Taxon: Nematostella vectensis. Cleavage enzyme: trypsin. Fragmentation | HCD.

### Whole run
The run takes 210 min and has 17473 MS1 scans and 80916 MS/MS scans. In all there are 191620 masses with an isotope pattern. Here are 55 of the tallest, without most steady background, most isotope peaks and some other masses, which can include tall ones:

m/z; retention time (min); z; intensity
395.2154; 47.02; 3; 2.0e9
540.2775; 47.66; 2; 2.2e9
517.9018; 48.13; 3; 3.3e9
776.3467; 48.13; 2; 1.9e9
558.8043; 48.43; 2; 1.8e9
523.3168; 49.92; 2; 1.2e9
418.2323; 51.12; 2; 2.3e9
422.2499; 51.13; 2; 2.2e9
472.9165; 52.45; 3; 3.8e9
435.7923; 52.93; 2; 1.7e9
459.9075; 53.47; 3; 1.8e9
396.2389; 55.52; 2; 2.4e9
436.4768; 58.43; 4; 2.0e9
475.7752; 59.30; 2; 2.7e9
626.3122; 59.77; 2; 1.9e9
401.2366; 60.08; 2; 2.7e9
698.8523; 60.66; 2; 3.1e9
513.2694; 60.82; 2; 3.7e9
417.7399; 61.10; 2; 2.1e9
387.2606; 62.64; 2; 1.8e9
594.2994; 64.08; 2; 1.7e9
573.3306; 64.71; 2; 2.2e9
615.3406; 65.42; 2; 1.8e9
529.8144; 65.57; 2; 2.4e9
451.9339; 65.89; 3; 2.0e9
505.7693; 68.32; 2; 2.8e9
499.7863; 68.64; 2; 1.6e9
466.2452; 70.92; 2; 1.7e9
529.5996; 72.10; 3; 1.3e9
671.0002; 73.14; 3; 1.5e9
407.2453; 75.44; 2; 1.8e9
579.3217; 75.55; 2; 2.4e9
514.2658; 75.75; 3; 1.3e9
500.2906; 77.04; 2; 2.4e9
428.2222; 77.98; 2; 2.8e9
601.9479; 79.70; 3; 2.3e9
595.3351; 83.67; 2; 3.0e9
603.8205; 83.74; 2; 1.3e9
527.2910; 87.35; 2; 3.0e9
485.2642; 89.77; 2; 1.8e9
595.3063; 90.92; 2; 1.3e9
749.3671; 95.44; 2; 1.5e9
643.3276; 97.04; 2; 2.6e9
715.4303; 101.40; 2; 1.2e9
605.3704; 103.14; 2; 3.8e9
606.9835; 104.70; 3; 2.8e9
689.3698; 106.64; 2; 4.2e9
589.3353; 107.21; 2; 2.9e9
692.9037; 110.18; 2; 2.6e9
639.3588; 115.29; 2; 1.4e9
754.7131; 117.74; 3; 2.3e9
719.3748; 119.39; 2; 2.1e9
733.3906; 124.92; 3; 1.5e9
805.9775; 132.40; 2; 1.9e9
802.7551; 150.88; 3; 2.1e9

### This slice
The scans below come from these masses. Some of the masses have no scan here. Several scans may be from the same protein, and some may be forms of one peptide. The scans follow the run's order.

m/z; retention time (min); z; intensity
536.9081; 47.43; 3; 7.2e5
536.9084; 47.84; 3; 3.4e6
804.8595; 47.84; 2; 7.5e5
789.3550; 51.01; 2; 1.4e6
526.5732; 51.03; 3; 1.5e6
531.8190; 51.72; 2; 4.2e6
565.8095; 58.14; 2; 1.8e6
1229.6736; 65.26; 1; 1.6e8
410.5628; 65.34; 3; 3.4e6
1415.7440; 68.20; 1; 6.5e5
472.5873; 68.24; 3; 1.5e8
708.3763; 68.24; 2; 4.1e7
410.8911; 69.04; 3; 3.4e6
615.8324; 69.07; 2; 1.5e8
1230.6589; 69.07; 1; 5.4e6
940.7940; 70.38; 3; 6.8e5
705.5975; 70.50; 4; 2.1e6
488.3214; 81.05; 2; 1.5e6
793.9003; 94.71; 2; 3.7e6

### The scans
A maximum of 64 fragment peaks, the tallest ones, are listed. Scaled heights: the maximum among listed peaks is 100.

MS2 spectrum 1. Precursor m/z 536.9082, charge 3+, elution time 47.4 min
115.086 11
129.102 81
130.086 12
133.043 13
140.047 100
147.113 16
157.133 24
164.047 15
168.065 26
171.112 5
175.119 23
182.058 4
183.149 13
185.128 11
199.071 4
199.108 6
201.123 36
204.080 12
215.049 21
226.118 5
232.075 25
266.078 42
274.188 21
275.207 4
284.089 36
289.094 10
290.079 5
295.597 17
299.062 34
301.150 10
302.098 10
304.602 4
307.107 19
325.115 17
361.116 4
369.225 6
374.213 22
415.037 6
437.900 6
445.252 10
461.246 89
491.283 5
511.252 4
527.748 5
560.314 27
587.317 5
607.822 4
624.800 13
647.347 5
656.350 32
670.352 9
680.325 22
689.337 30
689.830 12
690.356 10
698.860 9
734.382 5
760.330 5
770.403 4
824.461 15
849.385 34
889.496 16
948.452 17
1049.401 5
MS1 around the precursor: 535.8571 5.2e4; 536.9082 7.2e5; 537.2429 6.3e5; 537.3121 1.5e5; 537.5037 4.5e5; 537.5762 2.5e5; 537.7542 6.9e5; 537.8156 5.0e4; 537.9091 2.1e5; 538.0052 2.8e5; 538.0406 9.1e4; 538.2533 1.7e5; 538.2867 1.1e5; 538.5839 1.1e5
Match: AC[+57.0215]EDK[+57.0215]VC[+57.0215]EVSGAAR (favoured, 65%); alternatively AC[+57.0215]ED[+57.0215]KVC[+57.0215]EVSGAAR (outside chance, 10%)
Positional isomers that this scan does not fully resolve.
Source protein: Vitellogenin (NEMVEDRAFT_v1g205229, A7S177), if the peptide is right
Peak annotations, taking the likeliest candidate: 133.043 (imm(C(cam))), 175.119 (y1), 204.080 (a2), 232.075 (b2), 361.116 (b3), 374.213 (y4), 461.246 (y5), 560.314 (y6), 624.800 (y11²⁺), 680.325 (y12-H2O²⁺), 760.330 (b6), 849.385 (y8), 948.452 (y9), 1049.401 (b8)

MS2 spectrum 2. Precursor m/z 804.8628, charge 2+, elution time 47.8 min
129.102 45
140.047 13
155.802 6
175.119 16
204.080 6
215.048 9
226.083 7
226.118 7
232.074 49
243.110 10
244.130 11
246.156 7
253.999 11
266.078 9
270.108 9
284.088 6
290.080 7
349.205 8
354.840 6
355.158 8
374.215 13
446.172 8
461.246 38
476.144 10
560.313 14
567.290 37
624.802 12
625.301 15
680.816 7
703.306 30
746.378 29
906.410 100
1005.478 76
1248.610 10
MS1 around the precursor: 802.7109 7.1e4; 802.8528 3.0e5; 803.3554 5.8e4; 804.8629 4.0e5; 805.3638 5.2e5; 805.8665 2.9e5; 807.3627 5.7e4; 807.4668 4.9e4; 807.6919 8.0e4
Match: AC[+57.0215]EDKVC[+57.0215]E[+57.0215]VSGAAR (probable, 90%)
Source protein: Vitellogenin (NEMVEDRAFT_v1g205229, A7S177)
Peak annotations: 175.119 (y1), 204.080 (a2), 232.074 (b2), 244.130 (int. DK), 246.156 (y2), 290.080 (int. C[+57.0215]E), 374.215 (y4), 446.172 (int. VC[+57.0215]E[+57.0215]), 461.246 (y5), 476.144 (b4), 560.313 (y6), 567.290 (y10²⁺), 624.802 (y11²⁺), 625.301 (y11²⁺ iso1), 680.816 (y12-NH3²⁺), 703.306 (b6), 746.378 (y7), 906.410 (y8), 1005.478 (y9), 1248.610 (y11)

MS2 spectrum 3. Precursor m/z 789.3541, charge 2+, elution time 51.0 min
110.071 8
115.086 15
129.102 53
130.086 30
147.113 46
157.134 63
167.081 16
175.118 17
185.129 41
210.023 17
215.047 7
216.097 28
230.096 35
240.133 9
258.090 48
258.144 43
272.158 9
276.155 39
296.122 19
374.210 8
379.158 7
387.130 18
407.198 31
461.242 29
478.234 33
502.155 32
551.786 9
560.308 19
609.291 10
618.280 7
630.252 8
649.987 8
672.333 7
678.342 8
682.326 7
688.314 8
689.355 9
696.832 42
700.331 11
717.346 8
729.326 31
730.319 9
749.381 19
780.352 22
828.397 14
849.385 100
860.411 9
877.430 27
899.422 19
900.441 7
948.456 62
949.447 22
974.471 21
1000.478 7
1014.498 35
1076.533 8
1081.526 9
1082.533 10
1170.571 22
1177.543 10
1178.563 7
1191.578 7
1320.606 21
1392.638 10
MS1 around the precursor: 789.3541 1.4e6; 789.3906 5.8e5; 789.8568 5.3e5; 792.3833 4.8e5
Against scan 2, the neutral mass is about 31.02 Da lighter. Recurring here: that scan's y1, y4, y5 and y6.
Match: [+26.0157]-AC[+57.0215]EDKVC[+57.0215]EVSGAAR (probable, 85%)
Source protein: Vitellogenin (NEMVEDRAFT_v1g205229, A7S177)
Peak annotations: 175.118 (y1), 216.097 (int. SGA), 230.096 (a2), 258.090 (b2), 374.210 (y4), 387.130 (b3), 461.242 (y5), 502.155 (b4), 560.308 (y6), 630.252 (b5), 672.333 (y7-NH3), 689.355 (y7), 729.326 (b6), 780.352 (precursor-H2O²⁺), 849.385 (y8), 948.456 (y9), 1076.533 (y10), 1191.578 (y11), 1320.606 (y12)

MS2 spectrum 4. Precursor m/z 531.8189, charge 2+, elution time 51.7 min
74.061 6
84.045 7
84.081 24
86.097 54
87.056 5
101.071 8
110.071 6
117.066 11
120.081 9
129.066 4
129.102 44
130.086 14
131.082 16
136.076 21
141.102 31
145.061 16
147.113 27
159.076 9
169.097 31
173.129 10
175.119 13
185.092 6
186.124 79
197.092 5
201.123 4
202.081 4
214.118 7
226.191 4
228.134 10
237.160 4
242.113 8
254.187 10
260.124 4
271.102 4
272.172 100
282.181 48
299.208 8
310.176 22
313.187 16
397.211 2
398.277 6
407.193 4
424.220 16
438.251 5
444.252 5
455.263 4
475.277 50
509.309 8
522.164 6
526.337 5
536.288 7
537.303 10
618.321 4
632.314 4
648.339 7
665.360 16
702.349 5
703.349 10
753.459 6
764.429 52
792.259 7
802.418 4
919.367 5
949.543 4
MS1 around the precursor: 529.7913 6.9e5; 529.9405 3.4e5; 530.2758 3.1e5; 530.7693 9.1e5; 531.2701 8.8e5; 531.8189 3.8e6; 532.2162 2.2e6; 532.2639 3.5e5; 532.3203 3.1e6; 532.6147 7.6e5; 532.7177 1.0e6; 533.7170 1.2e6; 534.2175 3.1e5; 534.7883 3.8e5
Match: IK[+57.0215]VQINYK (probable, 90%)
Source protein: Vitellogenin (NEMVEDRAFT_v1g205229, A7S177)
Peak annotations: 84.045 (imm(Q-NH3)), 84.081 (imm(K-NH3)), 86.097 (imm(L/I)), 87.056 (imm(N)), 101.071 (imm(Q)), 129.102 (y1-H2O), 130.086 (y1-NH3), 136.076 (imm(Y)), 147.113 (y1), 282.181 (b2-NH3), 299.208 (b2), 310.176 (y2), 398.277 (b3), 407.193 (y3-NH3), 424.220 (y3), 455.263 (int. VQIN), 475.277 (y7²⁺), 509.309 (b4-NH3), 526.337 (b4), 537.303 (y4), 648.339 (y5-NH3), 665.360 (y5), 753.459 (b6), 764.429 (y6), 949.543 (y7)

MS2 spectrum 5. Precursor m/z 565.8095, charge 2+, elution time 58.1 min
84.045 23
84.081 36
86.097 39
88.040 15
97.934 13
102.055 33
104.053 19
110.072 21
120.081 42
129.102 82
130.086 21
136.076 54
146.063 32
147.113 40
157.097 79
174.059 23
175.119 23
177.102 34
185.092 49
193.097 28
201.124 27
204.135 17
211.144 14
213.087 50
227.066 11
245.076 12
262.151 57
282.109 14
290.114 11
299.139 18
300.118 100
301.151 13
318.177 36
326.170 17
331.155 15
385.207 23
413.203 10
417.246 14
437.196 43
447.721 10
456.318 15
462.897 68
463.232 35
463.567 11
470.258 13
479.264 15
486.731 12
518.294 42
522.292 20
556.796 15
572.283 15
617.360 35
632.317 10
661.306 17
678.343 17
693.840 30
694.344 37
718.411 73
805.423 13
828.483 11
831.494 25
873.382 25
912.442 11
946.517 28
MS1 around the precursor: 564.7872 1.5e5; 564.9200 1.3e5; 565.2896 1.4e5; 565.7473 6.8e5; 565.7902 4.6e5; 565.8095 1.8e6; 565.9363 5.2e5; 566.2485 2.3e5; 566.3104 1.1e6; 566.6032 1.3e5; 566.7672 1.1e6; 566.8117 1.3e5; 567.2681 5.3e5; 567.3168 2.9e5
Match: SPDLTVTVNGK (secure, 99%)
Source protein: Vitellogenin (NEMVEDRAFT_v1g205229, A7S177)
Peak annotations: 84.081 (imm(K-NH3)), 86.097 (imm(L/I)), 88.040 (imm(D)), 129.102 (y1-H2O), 130.086 (y1-NH3), 147.113 (y1), 157.097 (a2), 185.092 (b2), 204.135 (y2), 282.109 (b3-H2O), 300.118 (b3), 301.151 (y3-NH3), 318.177 (y3), 326.170 (int. PDL), 385.207 (a4), 413.203 (b4), 417.246 (y4), 518.294 (y5), 522.292 (y10²⁺), 556.796 (precursor-H2O²⁺), 617.360 (y6), 718.411 (y7), 831.494 (y8), 946.517 (y9)

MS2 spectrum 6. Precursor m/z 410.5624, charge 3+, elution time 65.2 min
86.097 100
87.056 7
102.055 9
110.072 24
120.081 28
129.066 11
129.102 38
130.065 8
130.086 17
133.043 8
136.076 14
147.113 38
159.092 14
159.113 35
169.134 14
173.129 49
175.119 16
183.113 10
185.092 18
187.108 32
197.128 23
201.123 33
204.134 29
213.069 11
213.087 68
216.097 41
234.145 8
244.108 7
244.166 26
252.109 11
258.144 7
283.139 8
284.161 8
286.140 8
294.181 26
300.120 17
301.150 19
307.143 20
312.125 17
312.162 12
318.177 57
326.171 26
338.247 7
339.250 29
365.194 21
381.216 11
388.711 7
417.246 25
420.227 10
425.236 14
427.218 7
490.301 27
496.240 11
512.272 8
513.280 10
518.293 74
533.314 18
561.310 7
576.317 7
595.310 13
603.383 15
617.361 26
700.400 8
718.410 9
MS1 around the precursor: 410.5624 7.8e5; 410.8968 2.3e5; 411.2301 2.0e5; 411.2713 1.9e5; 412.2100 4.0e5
Against scan 5, the neutral mass is about 99.06 Da heavier. Shared peaks include scan 5's y1, y2, y3, y4, y5, y6 and y7. Shifted by that mass: scan 5's b2 to 284.161 (b3 here), b4 to 512.272 (b5 here).
Match: VSPDLTVTVNGK (secure, 99%)
Source protein: Vitellogenin (NEMVEDRAFT_v1g205229, A7S177)
Peak annotations: 86.097 (imm(L/I)), 87.056 (imm(N)), 129.102 (y1-H2O), 130.086 (y1-NH3), 147.113 (y1), 159.113 (a2), 187.108 (b2), 204.134 (y2), 284.161 (b3), 300.120 (int. SPD), 301.150 (y3-NH3), 318.177 (y3), 326.171 (int. PDL), 417.246 (y4), 427.218 (int. PDLT), 512.272 (b5), 513.280 (y10-H2O²⁺), 518.293 (y5), 595.310 (b6-H2O), 617.361 (y6), 700.400 (y7-H2O), 718.410 (y7)

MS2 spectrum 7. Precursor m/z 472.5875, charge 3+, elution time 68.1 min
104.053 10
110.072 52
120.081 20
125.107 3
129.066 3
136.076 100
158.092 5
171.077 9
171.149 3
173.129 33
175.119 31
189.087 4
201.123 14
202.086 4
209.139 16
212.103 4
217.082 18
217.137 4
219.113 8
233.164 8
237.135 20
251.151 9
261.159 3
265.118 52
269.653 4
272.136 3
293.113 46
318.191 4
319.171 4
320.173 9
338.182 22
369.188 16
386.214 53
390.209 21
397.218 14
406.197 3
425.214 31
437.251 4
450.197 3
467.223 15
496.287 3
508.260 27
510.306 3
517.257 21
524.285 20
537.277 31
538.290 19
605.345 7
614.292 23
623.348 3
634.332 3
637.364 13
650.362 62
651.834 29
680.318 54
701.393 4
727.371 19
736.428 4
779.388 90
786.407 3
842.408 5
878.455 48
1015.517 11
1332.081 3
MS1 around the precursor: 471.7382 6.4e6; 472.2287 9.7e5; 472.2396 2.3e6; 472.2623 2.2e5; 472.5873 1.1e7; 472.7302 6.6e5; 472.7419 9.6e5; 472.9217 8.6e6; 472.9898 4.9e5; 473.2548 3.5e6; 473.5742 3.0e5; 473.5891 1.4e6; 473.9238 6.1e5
Match: LSSLHVVYMPNR (secure, 99%)
Source protein: Vitellogenin (NEMVEDRAFT_v1g205229, A7S177)
Peak annotations: 104.053 (imm(M)), 110.072 (imm(H)), 136.076 (imm(Y)), 158.092 (y1-NH3), 173.129 (a2), 175.119 (y1), 201.123 (b2), 209.139 (int. HV-CO), 212.103 (int. PN), 237.135 (int. HV), 251.151 (int. LH), 269.653 (b5²⁺), 272.136 (y2-NH3), 320.173 (int. SLH-H2O), 338.182 (int. SLH), 369.188 (y3-NH3), 386.214 (y3), 425.214 (int. SSLH), 437.251 (int. SLHV), 508.260 (y8²⁺), 517.257 (y4), 637.364 (b6), 651.834 (y11²⁺), 680.318 (y5), 736.428 (b7), 779.388 (y6), 878.455 (y7), 1015.517 (y8)
Further peaks fit a co-eluting peptide: YELFAGSR/2 at m/z 471.74, with 293.113 (b2), 319.171 (y3), 390.209 (y4), 406.197 (b3), 537.277 (y5), 650.362 (y6)

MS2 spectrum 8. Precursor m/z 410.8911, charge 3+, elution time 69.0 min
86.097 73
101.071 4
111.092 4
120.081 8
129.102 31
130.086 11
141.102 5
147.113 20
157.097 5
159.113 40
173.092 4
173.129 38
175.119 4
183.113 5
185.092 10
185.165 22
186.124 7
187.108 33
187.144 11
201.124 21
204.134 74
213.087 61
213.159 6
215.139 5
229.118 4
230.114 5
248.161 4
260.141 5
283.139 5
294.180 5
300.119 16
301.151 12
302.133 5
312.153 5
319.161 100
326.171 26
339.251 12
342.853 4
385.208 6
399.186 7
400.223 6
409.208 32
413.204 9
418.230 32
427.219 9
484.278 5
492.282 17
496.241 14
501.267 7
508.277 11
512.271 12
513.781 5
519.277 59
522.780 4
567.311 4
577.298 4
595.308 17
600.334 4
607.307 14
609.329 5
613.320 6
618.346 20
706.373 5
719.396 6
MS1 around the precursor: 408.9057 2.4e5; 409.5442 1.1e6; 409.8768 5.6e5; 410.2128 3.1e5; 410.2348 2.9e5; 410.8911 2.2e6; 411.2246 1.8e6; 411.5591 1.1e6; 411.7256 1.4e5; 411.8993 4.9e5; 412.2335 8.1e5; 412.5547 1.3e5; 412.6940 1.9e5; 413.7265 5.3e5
Relative to scan 6, the neutral mass is about 0.99 Da heavier. Shared peaks include that scan's b2, b5, y1 and y2. Shifted by that mass: that scan's y3 to 319.161, y4 to 418.230, y5 to 519.277, y6 to 618.346, y7 to 719.396.
Match: VSPDLTVTVN[+0.9840]GK (secure, 99%)
Source protein: Vitellogenin (NEMVEDRAFT_v1g205229, A7S177)
Peak annotations: 86.097 (imm(L/I)), 129.102 (y1-H2O), 130.086 (y1-NH3), 147.113 (y1), 157.097 (int. SP-CO), 159.113 (a2), 173.129 (int. TV-CO), 183.113 (int. TV-H2O), 185.092 (int. SP), 186.124 (y2-H2O), 187.108 (b2), 187.144 (int. LT-CO), 201.124 (int. TV), 204.134 (y2), 213.087 (int. PD), 215.139 (int. LT), 229.118 (int. DL), 260.141 (y5²⁺), 300.119 (int. SPD), 301.151 (y3-H2O), 302.133 (y3-NH3), 319.161 (y3), 326.171 (int. PDL), 399.186 (b4), 413.204 (int. SPDL), 418.230 (y4), 427.219 (int. PDLT), 484.278 (a5), 501.267 (y5-H2O), 512.271 (b5), 513.781 (y10-H2O²⁺), 519.277 (y5), 522.780 (y10²⁺), 595.308 (b6-H2O), 600.334 (y6-H2O), 613.320 (b6), 618.346 (y6), 719.396 (y7)

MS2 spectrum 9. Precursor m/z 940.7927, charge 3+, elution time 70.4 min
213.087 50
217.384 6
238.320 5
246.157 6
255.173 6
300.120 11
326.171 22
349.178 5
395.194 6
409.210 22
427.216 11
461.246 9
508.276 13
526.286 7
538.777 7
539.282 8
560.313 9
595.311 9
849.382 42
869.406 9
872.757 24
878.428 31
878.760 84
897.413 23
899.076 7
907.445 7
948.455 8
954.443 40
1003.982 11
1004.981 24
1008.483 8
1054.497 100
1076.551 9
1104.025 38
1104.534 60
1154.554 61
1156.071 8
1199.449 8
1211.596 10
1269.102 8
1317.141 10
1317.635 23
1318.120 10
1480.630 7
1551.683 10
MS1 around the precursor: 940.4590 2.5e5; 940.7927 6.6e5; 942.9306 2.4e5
Compared with scan 2, this peptide measures about 1211.65 Da heavier. The peaks in common include scan 2's y2, y5 and y6.
Match: VSPDLTVTVNGK[+58.0055]AC[+57.0215]EDKVC[+57.0215]EVSGAAR (favoured, 70%)
Source protein: Vitellogenin (NEMVEDRAFT_v1g205229, A7S177), if the peptide is right
Peak annotations: 246.157 (y2), 300.120 (int. SPD), 326.171 (int. PDL), 427.216 (int. PDLT), 461.246 (y5), 526.286 (int. PDLTV), 538.777 (y10²⁺), 539.282 (y10²⁺ iso1), 560.313 (y6), 595.311 (b6-H2O), 849.382 (y8), 869.406 (y15²⁺), 878.760 (y24³⁺), 948.455 (y9), 1076.551 (y10), 1104.534 (y20²⁺), 1211.596 (y22²⁺), 1269.102 (y23²⁺), 1317.635 (y24²⁺), 1480.630 (y13), 1551.683 (y14)

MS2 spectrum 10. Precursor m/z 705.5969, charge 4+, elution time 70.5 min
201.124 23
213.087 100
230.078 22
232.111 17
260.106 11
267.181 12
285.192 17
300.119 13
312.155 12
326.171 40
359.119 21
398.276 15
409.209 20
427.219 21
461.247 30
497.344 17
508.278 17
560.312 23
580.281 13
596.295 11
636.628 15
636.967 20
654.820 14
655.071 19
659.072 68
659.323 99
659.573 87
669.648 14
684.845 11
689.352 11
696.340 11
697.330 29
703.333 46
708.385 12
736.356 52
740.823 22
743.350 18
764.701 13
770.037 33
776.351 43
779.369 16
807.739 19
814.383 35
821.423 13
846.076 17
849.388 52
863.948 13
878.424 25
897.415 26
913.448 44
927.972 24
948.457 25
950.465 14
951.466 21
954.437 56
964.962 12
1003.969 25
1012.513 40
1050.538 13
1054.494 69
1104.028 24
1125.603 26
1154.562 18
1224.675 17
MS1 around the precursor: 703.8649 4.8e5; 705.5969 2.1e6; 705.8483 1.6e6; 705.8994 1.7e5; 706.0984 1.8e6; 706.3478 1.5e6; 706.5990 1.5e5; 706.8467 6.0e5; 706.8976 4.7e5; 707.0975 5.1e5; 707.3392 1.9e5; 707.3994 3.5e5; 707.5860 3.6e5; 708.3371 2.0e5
Relative to scan 3, the neutral mass is about 1241.66 Da heavier. The peaks in common include that scan's y5, y6, y7, y8 and y9.
Match: VSPDLTVTVNGK[+57.0215]AC[+57.0215]EDKVC[+57.0215]EVSGAAR (favoured, 70%)
Source protein: Vitellogenin (NEMVEDRAFT_v1g205229, A7S177), if the peptide is right
Peak annotations: 300.119 (int. SPD), 326.171 (int. PDL), 427.219 (int. PDLT), 461.247 (y5), 560.312 (y6), 596.295 (y11²⁺), 636.628 (y17³⁺), 636.967 (y17³⁺ iso1), 659.072 (y24⁴⁺), 659.323 (y24⁴⁺ iso1), 659.573 (y24⁴⁺ iso2), 669.648 (y18³⁺), 689.352 (y7), 703.333 (y19³⁺), 736.356 (y20³⁺), 740.823 (y13²⁺), 770.037 (y21³⁺), 776.351 (y14²⁺), 807.739 (y22³⁺), 846.076 (y23³⁺), 849.388 (y8), 878.424 (y24³⁺), 897.415 (y16²⁺), 948.457 (y9), 954.437 (y17²⁺), 1003.969 (y18²⁺), 1054.494 (y19²⁺), 1104.028 (y20²⁺), 1154.562 (y21²⁺)

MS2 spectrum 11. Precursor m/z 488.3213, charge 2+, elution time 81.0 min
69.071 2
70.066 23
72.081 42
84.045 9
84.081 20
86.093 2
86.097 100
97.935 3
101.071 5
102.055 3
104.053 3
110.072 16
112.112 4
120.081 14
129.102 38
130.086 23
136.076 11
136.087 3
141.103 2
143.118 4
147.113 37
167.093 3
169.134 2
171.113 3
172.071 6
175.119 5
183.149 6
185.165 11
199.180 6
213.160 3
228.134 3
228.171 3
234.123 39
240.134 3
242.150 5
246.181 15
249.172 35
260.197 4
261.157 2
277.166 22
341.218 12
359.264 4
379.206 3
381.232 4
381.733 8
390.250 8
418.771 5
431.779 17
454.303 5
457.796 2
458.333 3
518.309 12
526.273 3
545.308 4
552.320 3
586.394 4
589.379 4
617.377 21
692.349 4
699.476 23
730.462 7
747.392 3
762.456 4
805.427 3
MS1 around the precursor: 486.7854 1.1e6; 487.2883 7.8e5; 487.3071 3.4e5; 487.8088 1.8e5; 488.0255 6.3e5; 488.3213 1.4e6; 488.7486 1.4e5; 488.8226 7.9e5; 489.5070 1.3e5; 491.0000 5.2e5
Match: [+26.0157]-LHLQVIVK (probable, 90%)
Source protein: Vitellogenin (NEMVEDRAFT_v1g205229, A7S177)
Peak annotations: 72.081 (imm(V)), 84.045 (imm(Q-NH3)), 84.081 (imm(K-NH3)), 86.097 (imm(L/I)), 101.071 (imm(Q)), 110.072 (imm(H)), 112.112 (a1), 129.102 (y1-H2O), 130.086 (y1-NH3), 147.113 (y1), 185.165 (int. VI-CO), 213.160 (int. VI), 228.134 (int. QV), 228.171 (y2-H2O), 242.150 (int. LQ), 246.181 (y2), 249.172 (a2), 277.166 (b2), 341.218 (int. LQV), 359.264 (y3), 379.206 (int. HLQ), 390.250 (b3), 418.771 (y7²⁺), 454.303 (int. LQVI), 458.333 (y4), 518.309 (b4), 586.394 (y5), 589.379 (a5), 617.377 (b5), 699.476 (y6), 730.462 (b6)

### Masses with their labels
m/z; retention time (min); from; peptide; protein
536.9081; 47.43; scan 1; AC[+57.0215]EDK[+57.0215]VC[+57.0215]EVSGAAR (uncertain); Vitellogenin (A7S177), if the peptide is right
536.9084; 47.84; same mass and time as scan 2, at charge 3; AC[+57.0215]EDKVC[+57.0215]E[+57.0215]VSGAAR; Vitellogenin (A7S177)
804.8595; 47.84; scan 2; AC[+57.0215]EDKVC[+57.0215]E[+57.0215]VSGAAR; Vitellogenin (A7S177)
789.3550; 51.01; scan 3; [+26.0157]-AC[+57.0215]EDKVC[+57.0215]EVSGAAR; Vitellogenin (A7S177)
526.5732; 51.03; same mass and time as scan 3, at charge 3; [+26.0157]-AC[+57.0215]EDKVC[+57.0215]EVSGAAR; Vitellogenin (A7S177)
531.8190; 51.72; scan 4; IK[+57.0215]VQINYK; Vitellogenin (A7S177)
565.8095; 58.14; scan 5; SPDLTVTVNGK; Vitellogenin (A7S177)
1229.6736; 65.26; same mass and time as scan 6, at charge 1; VSPDLTVTVNGK; Vitellogenin (A7S177)
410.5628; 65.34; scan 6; VSPDLTVTVNGK; Vitellogenin (A7S177)
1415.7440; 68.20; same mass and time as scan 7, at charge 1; LSSLHVVYMPNR; Vitellogenin (A7S177)
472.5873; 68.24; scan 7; LSSLHVVYMPNR; Vitellogenin (A7S177)
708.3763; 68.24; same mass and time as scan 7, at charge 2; LSSLHVVYMPNR; Vitellogenin (A7S177)
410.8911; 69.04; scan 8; VSPDLTVTVN[+0.9840]GK; Vitellogenin (A7S177)
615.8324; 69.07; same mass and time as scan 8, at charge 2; VSPDLTVTVN[+0.9840]GK; Vitellogenin (A7S177)
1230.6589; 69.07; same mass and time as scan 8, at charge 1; VSPDLTVTVN[+0.9840]GK; Vitellogenin (A7S177)
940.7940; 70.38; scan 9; VSPDLTVTVNGK[+58.0055]AC[+57.0215]EDKVC[+57.0215]EVSGAAR (uncertain); Vitellogenin (A7S177), if the peptide is right
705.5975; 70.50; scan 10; VSPDLTVTVNGK[+57.0215]AC[+57.0215]EDKVC[+57.0215]EVSGAAR (uncertain); Vitellogenin (A7S177), if the peptide is right
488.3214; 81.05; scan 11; [+26.0157]-LHLQVIVK; Vitellogenin (A7S177)
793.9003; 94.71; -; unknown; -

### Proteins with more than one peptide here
- Scans 2, 3, 4, 5, 6, 7, 8 and 11: 6 peptides of Vitellogenin (NEMVEDRAFT_v1g205229, A7S177). These scans cover residues 1370-1377, 1386-1411 and 1419-1438 of its 1488 residues. Scans 1, 9 and 10 may belong here too.